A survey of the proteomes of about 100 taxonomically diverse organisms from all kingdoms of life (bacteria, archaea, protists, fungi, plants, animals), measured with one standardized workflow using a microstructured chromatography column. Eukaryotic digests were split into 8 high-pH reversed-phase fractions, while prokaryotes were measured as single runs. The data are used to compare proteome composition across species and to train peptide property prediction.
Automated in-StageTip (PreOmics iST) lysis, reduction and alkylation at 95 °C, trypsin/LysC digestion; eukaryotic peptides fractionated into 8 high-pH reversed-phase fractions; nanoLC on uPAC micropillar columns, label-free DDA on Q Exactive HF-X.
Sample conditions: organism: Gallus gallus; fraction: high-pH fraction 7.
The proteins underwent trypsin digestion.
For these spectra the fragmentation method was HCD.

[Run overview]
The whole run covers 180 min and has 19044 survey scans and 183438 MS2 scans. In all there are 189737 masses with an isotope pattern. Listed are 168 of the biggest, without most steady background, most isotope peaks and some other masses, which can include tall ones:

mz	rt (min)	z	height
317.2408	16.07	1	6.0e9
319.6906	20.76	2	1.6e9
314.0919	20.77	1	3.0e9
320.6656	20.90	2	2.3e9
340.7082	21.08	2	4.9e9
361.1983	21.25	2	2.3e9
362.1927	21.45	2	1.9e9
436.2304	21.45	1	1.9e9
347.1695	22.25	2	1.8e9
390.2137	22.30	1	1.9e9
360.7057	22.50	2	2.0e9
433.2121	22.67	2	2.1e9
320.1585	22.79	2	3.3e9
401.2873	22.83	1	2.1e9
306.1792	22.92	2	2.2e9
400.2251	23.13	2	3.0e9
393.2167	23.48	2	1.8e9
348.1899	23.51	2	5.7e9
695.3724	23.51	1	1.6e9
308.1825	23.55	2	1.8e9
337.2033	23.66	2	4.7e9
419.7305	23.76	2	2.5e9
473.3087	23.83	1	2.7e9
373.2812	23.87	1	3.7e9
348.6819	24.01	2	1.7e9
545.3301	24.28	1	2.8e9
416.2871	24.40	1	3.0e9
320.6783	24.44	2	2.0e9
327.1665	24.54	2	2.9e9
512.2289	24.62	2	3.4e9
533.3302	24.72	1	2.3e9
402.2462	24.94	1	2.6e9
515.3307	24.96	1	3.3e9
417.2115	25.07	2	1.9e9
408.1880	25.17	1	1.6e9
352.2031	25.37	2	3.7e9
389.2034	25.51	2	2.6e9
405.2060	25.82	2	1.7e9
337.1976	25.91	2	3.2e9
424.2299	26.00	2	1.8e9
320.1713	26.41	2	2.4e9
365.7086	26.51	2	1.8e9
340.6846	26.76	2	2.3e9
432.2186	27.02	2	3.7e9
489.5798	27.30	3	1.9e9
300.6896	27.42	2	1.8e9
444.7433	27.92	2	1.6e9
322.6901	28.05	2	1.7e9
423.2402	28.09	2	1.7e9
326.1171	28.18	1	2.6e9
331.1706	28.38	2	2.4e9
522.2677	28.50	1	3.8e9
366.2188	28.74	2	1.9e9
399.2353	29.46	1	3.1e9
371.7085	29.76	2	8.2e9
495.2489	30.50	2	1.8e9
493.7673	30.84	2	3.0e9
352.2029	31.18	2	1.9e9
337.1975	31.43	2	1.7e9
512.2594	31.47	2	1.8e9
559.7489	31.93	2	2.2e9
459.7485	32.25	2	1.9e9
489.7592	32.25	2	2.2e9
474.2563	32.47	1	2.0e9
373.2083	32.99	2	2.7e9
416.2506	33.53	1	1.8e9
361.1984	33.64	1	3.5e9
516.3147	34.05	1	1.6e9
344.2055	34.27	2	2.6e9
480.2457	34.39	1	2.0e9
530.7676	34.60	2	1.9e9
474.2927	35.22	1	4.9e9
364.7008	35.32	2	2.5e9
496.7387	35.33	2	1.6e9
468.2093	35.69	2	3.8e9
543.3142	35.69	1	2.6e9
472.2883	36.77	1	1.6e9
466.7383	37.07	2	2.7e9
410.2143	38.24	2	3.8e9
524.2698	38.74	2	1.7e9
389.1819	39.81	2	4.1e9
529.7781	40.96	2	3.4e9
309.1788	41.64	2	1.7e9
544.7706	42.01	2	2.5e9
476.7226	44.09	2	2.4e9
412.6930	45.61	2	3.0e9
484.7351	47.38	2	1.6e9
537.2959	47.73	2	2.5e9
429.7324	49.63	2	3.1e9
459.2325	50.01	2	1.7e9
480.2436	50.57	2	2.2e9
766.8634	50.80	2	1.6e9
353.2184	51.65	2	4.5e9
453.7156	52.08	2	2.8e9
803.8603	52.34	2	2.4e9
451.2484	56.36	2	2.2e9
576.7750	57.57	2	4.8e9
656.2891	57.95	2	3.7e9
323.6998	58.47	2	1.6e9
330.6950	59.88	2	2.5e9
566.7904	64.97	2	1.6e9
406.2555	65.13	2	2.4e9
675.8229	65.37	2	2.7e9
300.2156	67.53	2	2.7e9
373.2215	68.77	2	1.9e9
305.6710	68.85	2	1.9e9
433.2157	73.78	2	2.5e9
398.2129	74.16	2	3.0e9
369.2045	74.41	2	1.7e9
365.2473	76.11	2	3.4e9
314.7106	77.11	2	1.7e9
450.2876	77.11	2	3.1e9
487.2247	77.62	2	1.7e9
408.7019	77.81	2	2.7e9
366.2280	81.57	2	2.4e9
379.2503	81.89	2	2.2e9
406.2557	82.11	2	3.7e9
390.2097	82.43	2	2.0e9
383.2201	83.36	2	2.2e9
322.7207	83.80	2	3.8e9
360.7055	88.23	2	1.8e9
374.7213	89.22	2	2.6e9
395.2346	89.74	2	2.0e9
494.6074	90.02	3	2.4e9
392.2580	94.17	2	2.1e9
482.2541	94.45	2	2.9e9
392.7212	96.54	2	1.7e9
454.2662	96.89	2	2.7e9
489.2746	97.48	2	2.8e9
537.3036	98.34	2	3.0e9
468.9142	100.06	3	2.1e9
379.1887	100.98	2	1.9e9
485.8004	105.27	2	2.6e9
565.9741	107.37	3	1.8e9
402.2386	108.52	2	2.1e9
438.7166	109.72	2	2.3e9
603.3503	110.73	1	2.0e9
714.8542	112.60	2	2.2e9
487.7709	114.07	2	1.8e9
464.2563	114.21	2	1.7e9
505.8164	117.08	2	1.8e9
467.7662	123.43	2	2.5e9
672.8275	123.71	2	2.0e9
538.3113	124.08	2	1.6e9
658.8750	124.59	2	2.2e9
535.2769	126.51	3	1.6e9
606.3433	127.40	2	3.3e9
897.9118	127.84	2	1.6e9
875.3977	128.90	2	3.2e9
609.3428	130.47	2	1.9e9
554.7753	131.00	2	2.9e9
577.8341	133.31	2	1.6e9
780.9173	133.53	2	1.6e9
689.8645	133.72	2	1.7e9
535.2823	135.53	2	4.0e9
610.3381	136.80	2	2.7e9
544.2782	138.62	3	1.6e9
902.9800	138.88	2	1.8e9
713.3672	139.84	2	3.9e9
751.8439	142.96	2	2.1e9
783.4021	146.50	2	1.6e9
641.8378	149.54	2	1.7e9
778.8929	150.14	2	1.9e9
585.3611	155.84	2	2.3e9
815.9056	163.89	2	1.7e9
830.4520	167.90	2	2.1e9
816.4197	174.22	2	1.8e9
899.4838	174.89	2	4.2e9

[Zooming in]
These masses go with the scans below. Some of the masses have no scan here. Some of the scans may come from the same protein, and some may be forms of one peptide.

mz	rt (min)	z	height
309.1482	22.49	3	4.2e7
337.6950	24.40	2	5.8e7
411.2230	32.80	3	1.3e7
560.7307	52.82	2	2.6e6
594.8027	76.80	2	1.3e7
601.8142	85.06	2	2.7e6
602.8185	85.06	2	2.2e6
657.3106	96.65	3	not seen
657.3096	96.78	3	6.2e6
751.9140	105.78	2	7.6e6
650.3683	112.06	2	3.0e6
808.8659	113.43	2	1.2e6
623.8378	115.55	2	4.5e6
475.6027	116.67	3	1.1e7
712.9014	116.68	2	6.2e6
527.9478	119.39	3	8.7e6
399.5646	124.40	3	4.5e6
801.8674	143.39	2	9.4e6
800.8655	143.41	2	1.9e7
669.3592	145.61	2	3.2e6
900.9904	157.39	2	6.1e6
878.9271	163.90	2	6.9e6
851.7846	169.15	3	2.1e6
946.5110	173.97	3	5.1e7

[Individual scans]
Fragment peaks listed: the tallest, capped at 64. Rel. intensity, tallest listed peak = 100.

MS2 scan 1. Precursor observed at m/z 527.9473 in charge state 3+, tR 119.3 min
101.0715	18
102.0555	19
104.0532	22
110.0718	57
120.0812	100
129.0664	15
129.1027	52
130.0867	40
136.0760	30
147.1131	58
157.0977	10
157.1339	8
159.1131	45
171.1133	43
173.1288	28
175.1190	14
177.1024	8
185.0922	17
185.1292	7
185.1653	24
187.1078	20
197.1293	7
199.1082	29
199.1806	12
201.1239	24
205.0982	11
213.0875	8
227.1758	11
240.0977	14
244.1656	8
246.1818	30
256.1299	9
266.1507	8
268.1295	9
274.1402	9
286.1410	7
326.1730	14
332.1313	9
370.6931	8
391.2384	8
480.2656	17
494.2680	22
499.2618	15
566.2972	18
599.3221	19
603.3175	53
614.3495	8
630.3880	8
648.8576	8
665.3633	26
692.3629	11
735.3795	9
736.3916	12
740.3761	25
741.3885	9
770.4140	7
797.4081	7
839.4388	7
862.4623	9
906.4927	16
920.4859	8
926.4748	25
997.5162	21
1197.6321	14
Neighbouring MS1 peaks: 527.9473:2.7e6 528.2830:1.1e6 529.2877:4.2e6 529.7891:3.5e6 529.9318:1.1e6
Marked peaks: y1 +K 147.11; y3 +LM 391.24; y5 +PD 603.32; y6 +H 740.38; y6²⁺ 370.69; y7 +V 839.44; y8 +S 926.47; y9 +A 997.52; y9²⁺ 499.26; y11 +SL 1197.63; y11²⁺ 599.32; y12²⁺ +V 648.86; y13²⁺ +S 692.36; y14³⁺ +P 494.27; b2 +TP 199.11; b3 +S 286.14; y1-H2O 129.10; y1-NH3 130.09; b3-H2O 268.13; a2 171.11; internal SVS-H2O 256.13; internal SVS 274.14; internal PDL 326.17; M immonium 104.05; H immonium 110.07
Call: TPSVSLASVHPDLMK (very strong)
Source protein: Vacuolar fusion protein CCZ1 homolog (CCZ1, Q5ZLN2)

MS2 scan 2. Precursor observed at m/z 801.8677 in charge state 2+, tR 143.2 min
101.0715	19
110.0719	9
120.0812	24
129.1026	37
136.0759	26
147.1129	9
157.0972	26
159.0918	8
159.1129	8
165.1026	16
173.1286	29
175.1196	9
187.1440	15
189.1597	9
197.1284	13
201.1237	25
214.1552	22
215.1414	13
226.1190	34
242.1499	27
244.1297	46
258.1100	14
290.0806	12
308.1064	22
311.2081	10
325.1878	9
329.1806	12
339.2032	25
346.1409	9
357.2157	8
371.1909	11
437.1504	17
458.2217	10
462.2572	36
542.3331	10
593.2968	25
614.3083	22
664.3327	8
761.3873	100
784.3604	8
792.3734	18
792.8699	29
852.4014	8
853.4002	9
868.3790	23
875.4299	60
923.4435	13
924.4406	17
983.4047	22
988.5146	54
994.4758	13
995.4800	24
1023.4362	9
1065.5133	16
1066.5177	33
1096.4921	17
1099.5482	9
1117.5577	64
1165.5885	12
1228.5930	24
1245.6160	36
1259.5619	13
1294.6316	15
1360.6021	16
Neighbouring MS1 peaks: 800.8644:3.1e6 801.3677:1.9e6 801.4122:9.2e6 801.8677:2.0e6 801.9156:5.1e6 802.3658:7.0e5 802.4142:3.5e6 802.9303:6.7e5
Marked peaks: y1 +R 175.12; y7 852.40; y8 +A 923.44; y9 +A 994.48; y10 +A 1065.51; b2 +FC(+57.02) 308.11; b3 +E 437.15; F immonium 120.08; y7 13C 853.40; y8 13C 924.44; y9 13C 995.48; y10 13C 1066.52
Call: FC(+57.02)EVAAANGMDIFR as its M+2 isotope (strong)
Source protein: Pyruvate carboxylase (PYC, Q8JHF6)

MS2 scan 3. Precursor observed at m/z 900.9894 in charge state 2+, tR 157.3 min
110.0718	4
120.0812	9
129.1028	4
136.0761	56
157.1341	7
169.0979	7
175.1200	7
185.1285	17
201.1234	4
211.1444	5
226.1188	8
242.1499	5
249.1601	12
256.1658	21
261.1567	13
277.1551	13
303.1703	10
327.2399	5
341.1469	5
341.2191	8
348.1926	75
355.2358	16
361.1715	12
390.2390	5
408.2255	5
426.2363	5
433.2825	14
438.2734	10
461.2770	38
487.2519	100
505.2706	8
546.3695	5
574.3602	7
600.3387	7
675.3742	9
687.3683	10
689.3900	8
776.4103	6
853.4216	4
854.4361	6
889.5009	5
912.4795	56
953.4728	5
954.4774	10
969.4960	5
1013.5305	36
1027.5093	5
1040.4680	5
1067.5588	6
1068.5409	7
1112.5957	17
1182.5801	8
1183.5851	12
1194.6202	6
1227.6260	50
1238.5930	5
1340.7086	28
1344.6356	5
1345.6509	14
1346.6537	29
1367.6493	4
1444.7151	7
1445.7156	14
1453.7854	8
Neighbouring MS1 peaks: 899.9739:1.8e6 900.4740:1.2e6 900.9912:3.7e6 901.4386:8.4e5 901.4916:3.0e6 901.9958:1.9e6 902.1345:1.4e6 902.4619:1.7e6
Marked peaks: y2 +NK 261.16; y4 +PE 487.25; y5 +L 600.34; y6 +S 687.37; y8 +PQ 912.48; y9 +T 1013.53; y10 +V 1112.60; y11 +D 1227.63; y12 +I 1340.71; y13 +L 1453.79; b2 +AL 185.13; b3 +Y 348.19; b4 +L 461.28; b5 +I 574.36; b6 +D 689.39; b8 +VT 889.50; y1-H2O 129.10; a2 157.13; a4 433.28; a5 546.37; internal VT 201.12; internal LP 211.14; internal PQ 226.12; internal LY-CO 249.16; internal LY 277.16; internal PEN 341.15; internal LYL 390.24; internal VTPQ 426.24; internal YLID 505.27; Y immonium 136.08
Call: ALYLIDVTPQSLPENK (very strong)
Source protein: Leucine zipper and EF-hand containing transmembrane protein 2 (LETM2, A0A8V0ZAW9)

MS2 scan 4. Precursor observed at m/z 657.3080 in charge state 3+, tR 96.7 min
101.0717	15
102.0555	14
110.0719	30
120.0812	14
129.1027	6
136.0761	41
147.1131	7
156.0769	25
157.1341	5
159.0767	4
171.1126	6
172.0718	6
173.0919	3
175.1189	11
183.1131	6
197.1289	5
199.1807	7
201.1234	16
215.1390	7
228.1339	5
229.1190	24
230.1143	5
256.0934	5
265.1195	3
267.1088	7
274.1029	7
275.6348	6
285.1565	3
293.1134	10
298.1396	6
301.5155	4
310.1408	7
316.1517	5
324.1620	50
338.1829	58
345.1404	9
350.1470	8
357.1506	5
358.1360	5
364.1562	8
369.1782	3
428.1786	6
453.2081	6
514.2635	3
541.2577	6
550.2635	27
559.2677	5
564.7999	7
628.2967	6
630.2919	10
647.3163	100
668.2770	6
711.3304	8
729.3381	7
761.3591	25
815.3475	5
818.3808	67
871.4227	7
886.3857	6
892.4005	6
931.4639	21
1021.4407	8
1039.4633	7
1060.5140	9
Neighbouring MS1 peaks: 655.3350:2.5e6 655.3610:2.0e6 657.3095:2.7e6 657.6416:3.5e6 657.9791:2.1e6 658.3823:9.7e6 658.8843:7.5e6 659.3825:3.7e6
Marked peaks: y1 +R 175.12; y2 +Y 338.18; y3 +D 453.21; y4 +P 550.26; y4²⁺ 275.63; y5 +P 647.32; y5²⁺ 324.16; y6 +N 761.36; y7 +G 818.38; y8 +I 931.46; y9 +E 1060.51; b2 +ID 229.12; b3 +S 316.15; b6 +AAT 559.27; b10 1039.46; y5-NH3 630.29; b3-H2O 298.14; b4-H2O 369.18; b6-H2O 541.26; b7-H2O 628.30; b8-H2O 729.34; b9-H2O 892.40; b10-H2O 1021.44; a2 201.12; internal SA 159.08; internal IG 171.11; internal GN 172.07; internal AT 173.09; internal SAA 230.11; internal DSA-H2O 256.09; internal TY 265.12; internal DSA 274.10; internal IGN 285.16; internal YE 293.11; internal PPD 310.14; internal DSAA 345.14; E immonium 102.06; Y immonium 136.08
Call: IDSAATSTYEIGNPPDYR (moderate) or IDSAATSTYELGNPPDYR (very weak)
Source protein: Low molecular weight phosphotyrosine protein phosphatase (ACP1, Q5ZKG5)

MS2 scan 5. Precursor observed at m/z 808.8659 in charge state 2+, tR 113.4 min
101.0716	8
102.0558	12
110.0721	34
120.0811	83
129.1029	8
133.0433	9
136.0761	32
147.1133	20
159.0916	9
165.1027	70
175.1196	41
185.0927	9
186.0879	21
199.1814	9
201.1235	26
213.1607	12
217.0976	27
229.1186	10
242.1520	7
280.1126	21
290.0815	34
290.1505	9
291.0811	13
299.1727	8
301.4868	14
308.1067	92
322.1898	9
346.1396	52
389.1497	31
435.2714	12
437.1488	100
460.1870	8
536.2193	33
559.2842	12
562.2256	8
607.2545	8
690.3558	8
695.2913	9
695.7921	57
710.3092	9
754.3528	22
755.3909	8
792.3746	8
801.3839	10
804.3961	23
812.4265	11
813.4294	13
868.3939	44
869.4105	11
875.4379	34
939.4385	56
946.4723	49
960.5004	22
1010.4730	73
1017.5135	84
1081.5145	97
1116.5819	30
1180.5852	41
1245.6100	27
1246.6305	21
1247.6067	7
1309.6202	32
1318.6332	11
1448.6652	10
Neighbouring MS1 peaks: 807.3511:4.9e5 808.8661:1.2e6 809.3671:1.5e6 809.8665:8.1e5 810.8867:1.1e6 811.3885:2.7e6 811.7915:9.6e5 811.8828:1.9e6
Marked peaks: y1 +R 175.12; y2 +F 322.19; y3 +I 435.27; y6 +GM(+15.99)D 754.35; y7 +N 868.39; y8 +A 939.44; y9 +A 1010.47; y10 +A 1081.51; y11 +V 1180.59; y12 +E 1309.62; b2 +FC(+57.02) 308.11; b3 +E 437.15; b4 +V 536.22; b5 +A 607.25; y6-CH4SO 690.36; y7-CH4SO 804.40; y8-CH4SO 875.44; y9-CH4SO 946.47; y10-CH4SO 1017.51; y11-CH4SO 1116.58; a2 280.11; internal AN 186.09; internal EV-CO 201.12; internal EV 229.12; internal VAA 242.15; internal C(+57.02)E 290.08; internal C(+57.02)EV 389.15; internal C(+57.02)EVA 460.19; E immonium 102.06; F immonium 120.08; C(cam) immonium 133.04
Call: FC(+57.02)EVAAANGM(+15.99)DIFR (very strong)
Source protein: Pyruvate carboxylase (PYC, Q8JHF6)

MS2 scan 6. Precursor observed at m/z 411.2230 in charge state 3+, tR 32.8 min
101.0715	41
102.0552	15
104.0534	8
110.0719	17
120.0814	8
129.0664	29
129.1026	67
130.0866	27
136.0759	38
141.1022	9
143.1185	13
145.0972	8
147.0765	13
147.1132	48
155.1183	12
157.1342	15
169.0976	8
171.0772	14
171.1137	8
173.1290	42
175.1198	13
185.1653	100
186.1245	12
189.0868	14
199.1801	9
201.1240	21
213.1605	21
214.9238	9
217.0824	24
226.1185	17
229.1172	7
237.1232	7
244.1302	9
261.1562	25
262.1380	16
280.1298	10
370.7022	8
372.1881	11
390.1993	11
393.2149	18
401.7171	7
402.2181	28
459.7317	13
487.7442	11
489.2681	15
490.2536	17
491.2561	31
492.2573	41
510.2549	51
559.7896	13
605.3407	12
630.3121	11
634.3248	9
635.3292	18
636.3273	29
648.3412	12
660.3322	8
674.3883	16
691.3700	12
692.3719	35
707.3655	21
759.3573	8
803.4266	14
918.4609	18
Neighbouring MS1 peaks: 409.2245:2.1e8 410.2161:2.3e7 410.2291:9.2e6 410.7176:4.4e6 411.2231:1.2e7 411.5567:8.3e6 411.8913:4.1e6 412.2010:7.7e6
Marked peaks: y1 +K 147.11; y2 +N 261.16; y3 +E 390.20; y4 +V 489.27; y5 +K(+57.02) 674.39; y6 +E 803.43; y6²⁺ 402.22; y7 +D 918.46; y7²⁺ 459.73; y8²⁺ +T 510.25; y9²⁺ +V 559.79; b2 +LV 213.16; y1-H2O 129.10; y1-NH3 130.09; y2-NH3 244.13; y3-H2O 372.19; y6-H2O²⁺ 393.21; a2 185.17; E immonium 102.06
Call: LVTDEK(+57.02)VENK (moderate)
Source protein: Low molecular weight phosphotyrosine protein phosphatase (ACP1, Q5ZKG5), if the peptide is right

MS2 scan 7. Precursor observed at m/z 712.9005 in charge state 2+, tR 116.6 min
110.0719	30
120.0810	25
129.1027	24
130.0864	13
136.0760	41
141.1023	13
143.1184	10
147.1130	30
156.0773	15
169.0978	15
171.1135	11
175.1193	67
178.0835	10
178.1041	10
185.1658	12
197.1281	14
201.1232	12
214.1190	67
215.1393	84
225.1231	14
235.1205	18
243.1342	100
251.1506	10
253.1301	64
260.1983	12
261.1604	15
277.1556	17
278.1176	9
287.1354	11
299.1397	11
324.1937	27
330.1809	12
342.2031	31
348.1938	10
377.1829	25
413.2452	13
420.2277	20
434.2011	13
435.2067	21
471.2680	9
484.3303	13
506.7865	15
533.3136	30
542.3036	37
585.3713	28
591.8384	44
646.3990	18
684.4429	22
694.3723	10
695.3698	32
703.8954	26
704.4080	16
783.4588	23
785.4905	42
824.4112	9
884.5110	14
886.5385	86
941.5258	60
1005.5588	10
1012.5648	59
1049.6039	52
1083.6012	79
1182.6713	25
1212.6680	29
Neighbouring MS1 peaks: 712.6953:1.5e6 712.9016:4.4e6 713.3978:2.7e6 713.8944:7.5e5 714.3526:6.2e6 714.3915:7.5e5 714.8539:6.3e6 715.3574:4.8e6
Marked peaks: y1 +K 147.11; y2 +I 260.20; y3 +C(+57.02) 420.23; y4 +L 533.31; y5 +I 646.40; y6 +H 783.46; y7 +T 884.51; y8 +G 941.53; y8²⁺ 471.27; y9 +A 1012.56; y9²⁺ 506.79; y10 +A 1083.60; y10²⁺ 542.30; y11 +V 1182.67; y11²⁺ 591.84; b2 +EL 243.13; b3 +V 342.20; b4 +A 413.25; y1-H2O 129.10; y1-NH3 130.09; b2-H2O 225.12; b3-H2O 324.19; a2 215.14; p-H2O²⁺ 703.90; internal VA-CO 143.12; internal VA 171.11; internal HI 251.15; H immonium 110.07
Call: ELVAAGTHILC(+57.02)IK (very strong)
Source protein: Pyruvate carboxylase (PYC, Q8JHF6)

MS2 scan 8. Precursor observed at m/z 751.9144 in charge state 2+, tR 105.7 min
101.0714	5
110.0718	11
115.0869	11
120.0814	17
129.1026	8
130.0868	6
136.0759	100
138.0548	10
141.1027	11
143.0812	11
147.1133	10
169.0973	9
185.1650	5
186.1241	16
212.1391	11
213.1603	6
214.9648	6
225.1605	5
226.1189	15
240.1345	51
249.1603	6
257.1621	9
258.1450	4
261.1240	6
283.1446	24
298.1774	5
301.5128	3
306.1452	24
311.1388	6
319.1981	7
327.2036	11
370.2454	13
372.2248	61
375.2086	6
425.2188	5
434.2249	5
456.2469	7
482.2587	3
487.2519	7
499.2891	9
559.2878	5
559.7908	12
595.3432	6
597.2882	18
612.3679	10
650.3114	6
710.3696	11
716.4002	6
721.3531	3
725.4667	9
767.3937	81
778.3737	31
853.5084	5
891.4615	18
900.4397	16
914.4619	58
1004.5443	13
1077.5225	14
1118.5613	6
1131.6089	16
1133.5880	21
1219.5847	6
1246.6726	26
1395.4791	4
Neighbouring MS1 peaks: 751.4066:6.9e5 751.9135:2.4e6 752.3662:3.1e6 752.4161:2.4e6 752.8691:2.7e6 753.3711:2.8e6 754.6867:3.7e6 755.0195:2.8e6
Marked peaks: y1 +K 147.11; y3 +PQ 372.22; y4 +D 487.25; y5 +Y 650.31; y6 +A 721.35; y7 +G 778.37; y8 +L 891.46; y9 +L 1004.54; y10 +E 1133.59; y11 +I 1246.67; y12²⁺ +K(+57.02) 716.40; b2 +AK(+57.02) 257.16; b3 +I 370.25; b4 +E 499.29; b5 +L 612.37; b8 +LGA 853.51; b10 +YD 1131.61; y1-H2O 129.10; y1-NH3 130.09; y2-NH3 258.15; b2-NH3 240.13; b4-NH3 482.26; b5-NH3 595.34; internal PQ 226.12; Q immonium 101.07; Y immonium 136.08
Call: AK(+57.02)IELLGAYDPQK (moderate)
Source protein: Low molecular weight phosphotyrosine protein phosphatase (ACP1, Q5ZKG5), if the peptide is right

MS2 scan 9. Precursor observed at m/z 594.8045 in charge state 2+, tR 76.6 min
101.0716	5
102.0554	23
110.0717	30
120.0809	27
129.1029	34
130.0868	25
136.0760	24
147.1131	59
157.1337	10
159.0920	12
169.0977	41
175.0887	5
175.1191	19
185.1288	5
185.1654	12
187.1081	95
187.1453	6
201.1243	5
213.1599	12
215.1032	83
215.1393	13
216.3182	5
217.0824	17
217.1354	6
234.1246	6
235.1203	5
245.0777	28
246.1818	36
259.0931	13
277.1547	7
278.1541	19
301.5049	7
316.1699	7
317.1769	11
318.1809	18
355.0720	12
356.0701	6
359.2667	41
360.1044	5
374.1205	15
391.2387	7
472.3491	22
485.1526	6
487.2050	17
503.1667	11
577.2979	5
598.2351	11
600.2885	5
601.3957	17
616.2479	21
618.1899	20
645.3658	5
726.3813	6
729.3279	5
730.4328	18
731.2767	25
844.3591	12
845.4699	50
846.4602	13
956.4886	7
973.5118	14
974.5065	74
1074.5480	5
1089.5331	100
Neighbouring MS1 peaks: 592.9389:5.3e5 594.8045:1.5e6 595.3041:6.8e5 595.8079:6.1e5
Marked peaks: y1 +K 147.11; y2 +V 246.18; y3 +I 359.27; y4 +I 472.35; y5 +E 601.40; y6 +E 730.43; y7 +D 845.47; y8 +E 974.51; y9 +D 1089.53; b2 +VD 215.10; y1-H2O 129.10; y1-NH3 130.09; y8-H2O 956.49; a2 187.11; internal IV-CO 185.17; internal IV 213.16; internal DE-CO 217.08; internal DE 245.08; internal EE 259.09; internal DED 360.10; internal EDE 374.12; internal DEEI 487.21; internal EDEE 503.17; E immonium 102.06
Call: VDEDEEIIVK (very strong)
Source protein: Vacuolar fusion protein CCZ1 homolog (CCZ1, Q5ZLN2)

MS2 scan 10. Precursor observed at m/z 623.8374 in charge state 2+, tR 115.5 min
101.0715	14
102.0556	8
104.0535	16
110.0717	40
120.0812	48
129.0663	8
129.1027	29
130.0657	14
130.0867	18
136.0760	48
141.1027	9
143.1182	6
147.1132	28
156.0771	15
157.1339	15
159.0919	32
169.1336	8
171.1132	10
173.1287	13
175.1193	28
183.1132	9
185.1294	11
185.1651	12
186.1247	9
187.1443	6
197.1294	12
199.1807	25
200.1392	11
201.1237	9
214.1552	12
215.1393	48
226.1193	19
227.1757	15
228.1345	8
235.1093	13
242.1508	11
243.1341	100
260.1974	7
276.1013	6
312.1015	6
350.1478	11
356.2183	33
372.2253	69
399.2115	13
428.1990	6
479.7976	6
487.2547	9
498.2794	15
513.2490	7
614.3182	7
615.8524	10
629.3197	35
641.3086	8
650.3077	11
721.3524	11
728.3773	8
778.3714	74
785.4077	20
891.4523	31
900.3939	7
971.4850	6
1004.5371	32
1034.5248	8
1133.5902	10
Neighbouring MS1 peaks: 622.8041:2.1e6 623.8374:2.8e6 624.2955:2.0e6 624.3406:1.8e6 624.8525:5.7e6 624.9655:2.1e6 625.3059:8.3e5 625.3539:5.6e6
Marked peaks: y1 +K 147.11; y3 +PQ 372.23; y4 +D 487.25; y5 +Y 650.31; y6 +A 721.35; y7 +G 778.37; y8 +L 891.45; y9 +L 1004.54; y10 +E 1133.59; b2 +IE 243.13; b3 +L 356.22; y1-H2O 129.10; y1-NH3 130.09; a2 215.14; internal GA 129.07; internal LG-CO 143.12; internal LG 171.11; internal LL-CO 199.18; internal PQ 226.12; internal LL 227.18; internal AY 235.11; internal LGA 242.15; Q immonium 101.07; E immonium 102.06; Y immonium 136.08
Call: IELLGAYDPQK (very strong)
Source protein: Low molecular weight phosphotyrosine protein phosphatase (ACP1, Q5ZKG5)

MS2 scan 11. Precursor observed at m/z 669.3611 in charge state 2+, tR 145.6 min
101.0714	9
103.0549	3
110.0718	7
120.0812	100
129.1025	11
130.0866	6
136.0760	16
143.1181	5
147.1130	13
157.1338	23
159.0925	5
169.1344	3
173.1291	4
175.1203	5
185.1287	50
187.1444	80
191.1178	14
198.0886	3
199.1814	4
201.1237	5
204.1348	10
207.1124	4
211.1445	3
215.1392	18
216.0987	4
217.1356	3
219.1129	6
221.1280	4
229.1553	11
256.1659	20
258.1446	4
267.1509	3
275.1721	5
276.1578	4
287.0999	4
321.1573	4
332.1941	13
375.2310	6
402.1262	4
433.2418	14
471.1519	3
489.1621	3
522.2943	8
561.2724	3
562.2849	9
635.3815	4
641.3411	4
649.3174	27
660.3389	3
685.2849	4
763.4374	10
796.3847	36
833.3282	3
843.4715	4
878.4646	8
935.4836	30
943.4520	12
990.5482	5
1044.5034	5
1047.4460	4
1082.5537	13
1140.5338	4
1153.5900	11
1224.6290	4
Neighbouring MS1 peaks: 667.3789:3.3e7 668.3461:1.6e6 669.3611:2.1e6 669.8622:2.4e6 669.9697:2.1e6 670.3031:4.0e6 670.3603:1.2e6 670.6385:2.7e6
Marked peaks: y1 +K 147.11; y2 +E 276.16; y4 +FV 522.29; y5 +L 635.38; y7 +GA 763.44; y8 +D 878.46; y9 +G 935.48; y10 +F 1082.55; y11 +A 1153.59; y12 +A 1224.63; b2 +LA 185.13; b3 +A 256.17; y1-H2O 129.10; y1-NH3 130.09; y2-H2O 258.14; a2 157.13; internal AF-CO 191.12; internal AF 219.11; F immonium 120.08
Call: LAAFGDGALFVEK (very strong)
Source protein: Pyruvate carboxylase (PYC, Q8JHF6)

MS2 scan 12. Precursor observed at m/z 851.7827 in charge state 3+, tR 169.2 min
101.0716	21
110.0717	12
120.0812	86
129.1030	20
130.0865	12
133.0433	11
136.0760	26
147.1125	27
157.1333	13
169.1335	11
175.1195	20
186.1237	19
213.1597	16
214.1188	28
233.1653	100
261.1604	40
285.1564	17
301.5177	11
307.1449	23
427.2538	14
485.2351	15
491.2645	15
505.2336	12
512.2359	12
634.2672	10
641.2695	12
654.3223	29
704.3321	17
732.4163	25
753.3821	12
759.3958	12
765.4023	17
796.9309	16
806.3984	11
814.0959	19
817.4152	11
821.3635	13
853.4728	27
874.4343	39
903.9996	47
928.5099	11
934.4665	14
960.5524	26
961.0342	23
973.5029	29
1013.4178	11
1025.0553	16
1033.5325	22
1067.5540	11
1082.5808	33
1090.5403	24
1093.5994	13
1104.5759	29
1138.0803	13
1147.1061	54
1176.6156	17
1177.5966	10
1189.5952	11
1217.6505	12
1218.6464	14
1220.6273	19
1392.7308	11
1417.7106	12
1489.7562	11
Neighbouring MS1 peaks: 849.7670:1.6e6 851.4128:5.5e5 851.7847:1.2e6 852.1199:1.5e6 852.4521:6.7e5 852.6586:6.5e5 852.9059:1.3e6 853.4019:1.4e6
Marked peaks: y1 +K 147.11; y2 +C(+57.02) 307.14; y4 +AL 491.26; y8 928.51; y12²⁺ 732.42; y13²⁺ +E 796.93; y14²⁺ +L 853.47; y15²⁺ +T 904.00; y16²⁺ +L 960.55; y17²⁺ +E 1025.06; y18²⁺ +D 1082.58; y19²⁺ +E 1147.11; y20²⁺ +F 1220.63; b2 +LF 261.16; b4 +ED 505.23; b5 +E 634.27; b9 1090.54; b18²⁺ 1067.55; y1-H2O 129.10; y1-NH3 130.09; y19-H2O²⁺ 1138.08; b16-H2O²⁺ 973.50; a2 233.17; internal LV 213.16; Q immonium 101.07; H immonium 110.07; F immonium 120.08; C(cam) immonium 133.04
Call: LFEDELTLEHLERPQLVALC(+57.02)K (very strong)
Source protein: Leucine zipper and EF-hand containing transmembrane protein 2 (LETM2, A0A8V0ZAW9)

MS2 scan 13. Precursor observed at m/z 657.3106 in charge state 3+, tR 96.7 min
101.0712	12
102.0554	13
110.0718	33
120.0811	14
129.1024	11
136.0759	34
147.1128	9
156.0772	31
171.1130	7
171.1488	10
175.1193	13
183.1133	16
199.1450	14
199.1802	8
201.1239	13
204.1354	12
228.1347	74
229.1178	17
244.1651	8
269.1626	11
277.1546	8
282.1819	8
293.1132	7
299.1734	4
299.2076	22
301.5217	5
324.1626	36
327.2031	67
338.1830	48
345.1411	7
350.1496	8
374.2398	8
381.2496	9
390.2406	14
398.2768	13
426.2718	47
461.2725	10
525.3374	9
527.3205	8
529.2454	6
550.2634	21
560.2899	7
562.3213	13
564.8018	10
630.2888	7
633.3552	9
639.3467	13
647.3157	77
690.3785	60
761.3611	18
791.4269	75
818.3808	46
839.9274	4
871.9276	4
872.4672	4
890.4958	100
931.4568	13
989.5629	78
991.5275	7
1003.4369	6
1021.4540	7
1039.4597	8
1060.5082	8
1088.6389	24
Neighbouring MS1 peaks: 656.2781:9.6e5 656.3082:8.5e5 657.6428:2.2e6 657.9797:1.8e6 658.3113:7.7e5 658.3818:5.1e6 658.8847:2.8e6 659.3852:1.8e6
Marked peaks: y1 +R 175.12; y2 +Y 338.18; y4 +PD 550.26; y5 +P 647.32; y5²⁺ 324.16; y6 +N 761.36; y7 +G 818.38; y8 +I 931.46; y9 +E 1060.51; b2 +ID 229.12; b10 1039.46; y5-NH3 630.29; b10-H2O 1021.45; a2 201.12; internal DSAA 345.14; E immonium 102.06; Y immonium 136.08
Call: IDSAATSTYEIGNPPDYR (moderate) or IDSAATSTYELGNPPDYR (very weak)
Source protein: Low molecular weight phosphotyrosine protein phosphatase (ACP1, Q5ZKG5)

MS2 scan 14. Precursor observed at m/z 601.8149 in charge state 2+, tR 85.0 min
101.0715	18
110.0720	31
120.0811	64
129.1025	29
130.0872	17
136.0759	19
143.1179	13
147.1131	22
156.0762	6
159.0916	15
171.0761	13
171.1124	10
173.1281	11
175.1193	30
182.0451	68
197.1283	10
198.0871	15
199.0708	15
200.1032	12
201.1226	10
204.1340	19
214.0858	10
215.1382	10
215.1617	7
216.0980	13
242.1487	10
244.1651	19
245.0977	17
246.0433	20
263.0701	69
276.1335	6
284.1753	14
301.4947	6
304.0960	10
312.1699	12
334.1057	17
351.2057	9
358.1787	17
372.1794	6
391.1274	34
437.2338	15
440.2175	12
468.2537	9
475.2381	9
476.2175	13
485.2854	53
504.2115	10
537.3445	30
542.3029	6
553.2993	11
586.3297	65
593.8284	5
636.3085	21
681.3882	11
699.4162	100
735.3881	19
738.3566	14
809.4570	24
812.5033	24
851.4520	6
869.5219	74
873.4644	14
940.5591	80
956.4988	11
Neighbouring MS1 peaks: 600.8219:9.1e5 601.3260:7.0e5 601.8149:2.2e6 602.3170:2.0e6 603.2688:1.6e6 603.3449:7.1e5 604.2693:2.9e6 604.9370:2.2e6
Marked peaks: y1 +R 175.12; y5 485.29; y6 +T 586.33; y7 +L 699.42; y8 +L 812.50; y9 +G 869.52; y10 +A 940.56; b2 +DM(+15.99) 263.07; b3 +A 334.11; b4 +G 391.13; b5 +L 504.21; y5-NH3 468.25; b2-CH4SO 199.07; b5-CH4SO 440.22; b6-CH4SO 553.30; a5 476.22; internal GL-CO 143.12; internal GL 171.11; internal LT-H2O 197.13; internal LT 215.14; internal AGL 242.15
Call: DM(+15.99)AGLLTPAAAR (very strong)
Source protein: Pyruvate carboxylase (PYC, Q8JHF6)

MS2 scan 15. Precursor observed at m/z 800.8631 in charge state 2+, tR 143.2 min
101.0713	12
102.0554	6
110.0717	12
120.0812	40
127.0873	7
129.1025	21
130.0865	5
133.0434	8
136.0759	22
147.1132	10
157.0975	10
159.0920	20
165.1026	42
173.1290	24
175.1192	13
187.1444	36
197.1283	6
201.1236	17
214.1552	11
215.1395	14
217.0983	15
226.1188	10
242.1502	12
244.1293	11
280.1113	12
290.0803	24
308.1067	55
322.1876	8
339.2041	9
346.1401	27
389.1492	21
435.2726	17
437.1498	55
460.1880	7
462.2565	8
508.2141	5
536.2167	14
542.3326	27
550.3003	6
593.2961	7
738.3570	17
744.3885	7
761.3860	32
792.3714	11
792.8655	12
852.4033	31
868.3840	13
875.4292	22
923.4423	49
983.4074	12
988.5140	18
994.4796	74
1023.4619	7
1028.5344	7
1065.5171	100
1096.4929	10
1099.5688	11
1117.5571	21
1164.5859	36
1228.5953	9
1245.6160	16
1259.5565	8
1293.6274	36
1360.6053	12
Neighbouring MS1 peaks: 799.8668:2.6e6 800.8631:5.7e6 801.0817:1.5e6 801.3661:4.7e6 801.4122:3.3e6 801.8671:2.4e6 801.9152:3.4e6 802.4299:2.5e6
Relative to scan 5, this peptide measures about 16.01 Da lighter. Shared peaks include that scan's b2, b3, b4, y1, y2 and y3. Moved by the same mass: that scan's y6 to 738.36, y7 to 852.40, y8 to 923.44, y9 to 994.48, y10 to 1065.52.
Marked peaks: y1 +R 175.12; y2 +F 322.19; y3 +I 435.27; y4 +D 550.30; y6 +GM 738.36; y7 +N 852.40; y8 +A 923.44; y9 +A 994.48; y10 +A 1065.52; y11 +V 1164.59; y12 +E 1293.63; b2 +FC(+57.02) 308.11; b3 +E 437.15; b4 +V 536.22; a2 280.11; internal VAA 242.15; internal C(+57.02)E 290.08; internal C(+57.02)EV 389.15; internal C(+57.02)EVA 460.19; E immonium 102.06; F immonium 120.08; C(cam) immonium 133.04
Call: FC(+57.02)EVAAANGMDIFR (very strong)
Source protein: Pyruvate carboxylase (PYC, Q8JHF6)

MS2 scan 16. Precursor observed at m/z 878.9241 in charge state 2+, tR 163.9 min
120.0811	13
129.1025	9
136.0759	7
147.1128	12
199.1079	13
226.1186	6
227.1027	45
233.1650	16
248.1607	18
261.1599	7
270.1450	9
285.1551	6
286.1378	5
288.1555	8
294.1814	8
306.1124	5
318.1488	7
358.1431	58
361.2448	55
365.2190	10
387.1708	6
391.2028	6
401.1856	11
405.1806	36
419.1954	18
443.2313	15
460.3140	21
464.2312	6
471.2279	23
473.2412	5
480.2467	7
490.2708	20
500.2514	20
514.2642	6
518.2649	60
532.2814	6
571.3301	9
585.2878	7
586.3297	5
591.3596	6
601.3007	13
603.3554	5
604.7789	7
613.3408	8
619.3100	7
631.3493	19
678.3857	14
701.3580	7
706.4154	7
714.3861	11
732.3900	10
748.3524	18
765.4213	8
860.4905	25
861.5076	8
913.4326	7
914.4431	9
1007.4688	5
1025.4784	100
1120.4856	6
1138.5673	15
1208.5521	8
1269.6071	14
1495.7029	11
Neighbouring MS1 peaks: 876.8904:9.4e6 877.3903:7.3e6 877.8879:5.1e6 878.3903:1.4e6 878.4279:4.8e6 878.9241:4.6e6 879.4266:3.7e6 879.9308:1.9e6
Marked peaks: y1 +K 147.11; y4 +TES 464.23; y9 1025.48; y10 +L 1138.57; y11 +M 1269.61; y13 +PE 1495.70; y13²⁺ 748.35; b2 +LF 261.16; y1-H2O 129.10; y9-H2O 1007.47; a2 233.17; internal PST 286.14; internal PEM 358.14; internal PEML 471.23; F immonium 120.08
Call: LFPEMLPSTFETESK as its M+1 isotope (moderate)
Source protein: Leucine zipper and EF-hand containing transmembrane protein 2 (LETM2, A0A8V0ZAW9), if the peptide is right

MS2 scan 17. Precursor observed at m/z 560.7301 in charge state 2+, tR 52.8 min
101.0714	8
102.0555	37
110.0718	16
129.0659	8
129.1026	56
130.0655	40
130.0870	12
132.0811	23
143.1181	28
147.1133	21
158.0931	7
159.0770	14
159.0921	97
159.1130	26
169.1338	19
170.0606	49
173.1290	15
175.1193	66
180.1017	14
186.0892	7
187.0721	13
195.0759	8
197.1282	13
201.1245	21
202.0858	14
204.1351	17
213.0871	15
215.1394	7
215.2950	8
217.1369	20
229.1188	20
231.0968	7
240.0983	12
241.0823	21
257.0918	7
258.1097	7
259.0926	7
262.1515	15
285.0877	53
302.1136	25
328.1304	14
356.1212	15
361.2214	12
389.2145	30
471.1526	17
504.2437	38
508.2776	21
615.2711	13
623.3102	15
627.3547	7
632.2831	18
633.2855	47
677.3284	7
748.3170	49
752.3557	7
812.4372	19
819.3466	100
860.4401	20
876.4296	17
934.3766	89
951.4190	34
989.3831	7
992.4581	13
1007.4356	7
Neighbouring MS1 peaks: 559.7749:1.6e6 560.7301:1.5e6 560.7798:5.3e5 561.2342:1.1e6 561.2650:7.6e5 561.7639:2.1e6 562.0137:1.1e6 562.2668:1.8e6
Marked peaks: y1 +R 175.12; y3 +VD 389.21; y4 +D 504.24; y5 +E 633.29; y6 +D 748.32; y7 +A 819.35; y8 +D 934.38; b2 +WD 302.11; y1-NH3 158.09; y5-H2O 615.27; E immonium 102.06; W immonium 159.09
Call: WDADEDVDR (very strong)
Source protein: Glucose-induced degradation protein 4 homolog (GID4, Q8IVV7, Homo sapiens)

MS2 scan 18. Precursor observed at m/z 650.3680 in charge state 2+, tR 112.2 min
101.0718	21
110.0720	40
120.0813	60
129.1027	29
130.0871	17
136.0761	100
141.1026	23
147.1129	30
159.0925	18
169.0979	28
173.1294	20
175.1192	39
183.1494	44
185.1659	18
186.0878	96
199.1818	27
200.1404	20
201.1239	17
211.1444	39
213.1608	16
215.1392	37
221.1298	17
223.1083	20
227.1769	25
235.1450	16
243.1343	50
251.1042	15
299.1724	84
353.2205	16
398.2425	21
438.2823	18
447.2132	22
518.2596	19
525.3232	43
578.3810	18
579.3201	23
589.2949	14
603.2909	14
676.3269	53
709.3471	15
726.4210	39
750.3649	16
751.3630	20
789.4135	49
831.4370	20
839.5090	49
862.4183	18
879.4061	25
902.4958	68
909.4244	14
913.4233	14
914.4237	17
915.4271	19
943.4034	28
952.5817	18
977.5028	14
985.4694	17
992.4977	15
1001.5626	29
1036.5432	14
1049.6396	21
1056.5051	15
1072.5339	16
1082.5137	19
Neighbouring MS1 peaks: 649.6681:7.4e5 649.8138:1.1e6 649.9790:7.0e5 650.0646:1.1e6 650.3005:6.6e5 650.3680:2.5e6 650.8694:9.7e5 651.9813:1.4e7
Marked peaks: nothing assigned
Call: unidentified

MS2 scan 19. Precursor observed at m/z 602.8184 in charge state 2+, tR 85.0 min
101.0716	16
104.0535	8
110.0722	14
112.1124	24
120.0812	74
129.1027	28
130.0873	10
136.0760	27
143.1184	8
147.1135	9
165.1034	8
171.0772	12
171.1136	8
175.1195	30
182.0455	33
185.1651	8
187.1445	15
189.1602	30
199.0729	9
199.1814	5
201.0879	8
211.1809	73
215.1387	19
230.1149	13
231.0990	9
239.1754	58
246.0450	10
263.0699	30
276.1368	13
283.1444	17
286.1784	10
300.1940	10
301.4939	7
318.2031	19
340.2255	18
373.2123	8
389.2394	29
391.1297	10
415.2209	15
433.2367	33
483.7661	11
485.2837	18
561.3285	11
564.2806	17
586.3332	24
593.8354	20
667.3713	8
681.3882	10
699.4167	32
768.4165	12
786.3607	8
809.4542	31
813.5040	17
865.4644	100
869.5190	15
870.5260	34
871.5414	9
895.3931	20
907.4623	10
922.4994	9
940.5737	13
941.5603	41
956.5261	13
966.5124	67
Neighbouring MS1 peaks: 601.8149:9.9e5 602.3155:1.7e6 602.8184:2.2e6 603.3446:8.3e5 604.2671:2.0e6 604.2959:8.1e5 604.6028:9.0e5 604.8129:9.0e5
Marked peaks: y1 +R 175.12; y5 485.28; y6 +T 586.33; y7 +L 699.42; y9 +GL 869.52; b2 +DM(+15.99) 263.07; b4 +AG 391.13; b2-CH4SO 199.07; M immonium 104.05; y9 13C 870.53
Call: DM(+15.99)AGLLTPAAAR as its M+2 isotope (strong)
Source protein: Pyruvate carboxylase (PYC, Q8JHF6)

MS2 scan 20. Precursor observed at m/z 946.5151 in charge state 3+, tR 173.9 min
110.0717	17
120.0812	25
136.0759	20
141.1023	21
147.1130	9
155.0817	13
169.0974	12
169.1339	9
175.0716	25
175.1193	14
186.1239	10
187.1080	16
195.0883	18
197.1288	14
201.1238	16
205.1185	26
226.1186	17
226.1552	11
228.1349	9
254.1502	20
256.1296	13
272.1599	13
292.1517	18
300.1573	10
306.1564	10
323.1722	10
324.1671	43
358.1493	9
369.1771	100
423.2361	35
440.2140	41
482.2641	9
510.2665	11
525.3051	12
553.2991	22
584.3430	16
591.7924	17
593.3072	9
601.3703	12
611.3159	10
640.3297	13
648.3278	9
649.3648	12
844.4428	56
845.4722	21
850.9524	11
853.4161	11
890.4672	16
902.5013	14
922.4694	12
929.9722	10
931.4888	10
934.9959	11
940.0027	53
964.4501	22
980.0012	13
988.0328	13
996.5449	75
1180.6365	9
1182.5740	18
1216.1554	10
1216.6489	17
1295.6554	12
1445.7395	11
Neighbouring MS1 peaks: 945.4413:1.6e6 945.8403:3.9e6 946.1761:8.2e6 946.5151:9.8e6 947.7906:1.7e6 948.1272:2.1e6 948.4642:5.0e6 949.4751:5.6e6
Marked peaks: y1 +R 175.12; y9 964.45; y14 1445.74; y19²⁺ 929.97; b2 +SI 201.12; b3 +A 272.16; b7 584.34; b3-H2O 254.15; F immonium 120.08
Call: SIAIAAGVPVVPGTSAPVATLGEAQDFAAR as its M+1 isotope (weak)
Source protein: Pyruvate carboxylase (PYC, Q8JHF6), if the peptide is right

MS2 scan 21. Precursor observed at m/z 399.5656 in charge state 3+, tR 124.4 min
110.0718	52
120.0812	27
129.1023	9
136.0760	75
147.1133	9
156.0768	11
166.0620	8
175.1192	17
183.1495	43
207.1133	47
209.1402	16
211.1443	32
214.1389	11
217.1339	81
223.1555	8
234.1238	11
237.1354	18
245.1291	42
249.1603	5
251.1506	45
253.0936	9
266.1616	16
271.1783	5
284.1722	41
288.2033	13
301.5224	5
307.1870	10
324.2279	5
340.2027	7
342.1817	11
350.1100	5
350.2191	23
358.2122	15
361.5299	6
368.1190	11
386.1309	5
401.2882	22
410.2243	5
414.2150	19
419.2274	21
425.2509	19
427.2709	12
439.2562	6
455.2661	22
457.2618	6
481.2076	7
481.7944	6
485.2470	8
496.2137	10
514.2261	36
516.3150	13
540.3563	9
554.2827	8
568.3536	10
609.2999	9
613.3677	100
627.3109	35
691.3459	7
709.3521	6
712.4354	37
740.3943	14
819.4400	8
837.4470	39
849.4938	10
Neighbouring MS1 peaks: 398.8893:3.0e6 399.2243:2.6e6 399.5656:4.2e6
Marked peaks: y1 +R 175.12; y2 +I 288.20; y3 +I 401.29; y4 +D 516.32; y5 +P 613.37; y5²⁺ 307.19; y6 +V 712.44; y7 +H 849.49; y7²⁺ 425.25; y8²⁺ +L 481.79; b4 485.25; y2-NH3 271.18; b4-H2O²⁺ 234.12; a2 207.11; internal LHV 350.22; internal YLH 414.22; internal PDII 439.26; H immonium 110.07; Y immonium 136.08
Call: AYLHVPDIIR (very strong)
Source protein: Pyruvate carboxylase (PYC, Q8JHF6)

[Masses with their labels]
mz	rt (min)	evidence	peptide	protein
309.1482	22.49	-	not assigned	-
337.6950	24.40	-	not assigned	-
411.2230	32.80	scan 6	LVTDEK(+57.02)VENK (uncertain)	ACP1, if the peptide is right
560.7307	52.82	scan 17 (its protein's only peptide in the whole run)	WDADEDVDR	GID4 (rests on one peptide)
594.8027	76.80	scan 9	VDEDEEIIVK	CCZ1
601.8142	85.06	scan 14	DM(+15.99)AGLLTPAAAR	PYC
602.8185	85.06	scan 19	DM(+15.99)AGLLTPAAAR as its M+2 isotope	PYC
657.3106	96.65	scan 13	IDSAATSTYEIGNPPDYR (I or L uncertain)	ACP1
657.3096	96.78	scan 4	IDSAATSTYEIGNPPDYR (I or L uncertain)	ACP1
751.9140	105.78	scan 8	AK(+57.02)IELLGAYDPQK (uncertain)	ACP1, if the peptide is right
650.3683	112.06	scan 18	not assigned	-
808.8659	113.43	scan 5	FC(+57.02)EVAAANGM(+15.99)DIFR	PYC
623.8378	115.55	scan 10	IELLGAYDPQK	ACP1
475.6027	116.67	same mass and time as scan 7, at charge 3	ELVAAGTHILC(+57.02)IK	PYC
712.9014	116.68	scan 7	ELVAAGTHILC(+57.02)IK	PYC
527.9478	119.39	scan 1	TPSVSLASVHPDLMK	CCZ1
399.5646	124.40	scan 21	AYLHVPDIIR	PYC
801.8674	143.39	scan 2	FC(+57.02)EVAAANGMDIFR as its M+2 isotope	PYC
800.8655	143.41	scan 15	FC(+57.02)EVAAANGMDIFR	PYC
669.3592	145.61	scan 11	LAAFGDGALFVEK	PYC
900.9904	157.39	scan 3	ALYLIDVTPQSLPENK	LETM2
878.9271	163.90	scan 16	LFPEMLPSTFETESK as its M+1 isotope (uncertain)	LETM2, if the peptide is right
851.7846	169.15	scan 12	LFEDELTLEHLERPQLVALC(+57.02)K	LETM2
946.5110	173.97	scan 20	SIAIAAGVPVVPGTSAPVATLGEAQDFAAR as its M+1 isotope (only a guess)	PYC, if the peptide is right

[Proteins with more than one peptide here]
- Scans 1 and 9: 2 peptides of Vacuolar fusion protein CCZ1 homolog (CCZ1, Q5ZLN2). These scans cover residues 391-405 and 417-426 of its 476 residues.
- Scans 2, 5, 7, 11, 14, 15, 19 and 21: 5 peptides of Pyruvate carboxylase (PYC, Q8JHF6). These scans cover residues 95-104, 225-237, 662-675 and 729-753 of its 1178 residues. Scan 20 may belong here too.
- Scans 3 and 12: 2 peptides of Leucine zipper and EF-hand containing transmembrane protein 2 (LETM2, A0A8V0ZAW9). These scans cover residues 273-293 and 382-397 of its 467 residues. Scan 16 may belong here too.
- Scans 4, 10 and 13: 2 peptides of Low molecular weight phosphotyrosine protein phosphatase (ACP1, Q5ZKG5). These scans cover residues 42-59 and 114-124 of its 158 residues. Scans 6 and 8 may belong here too.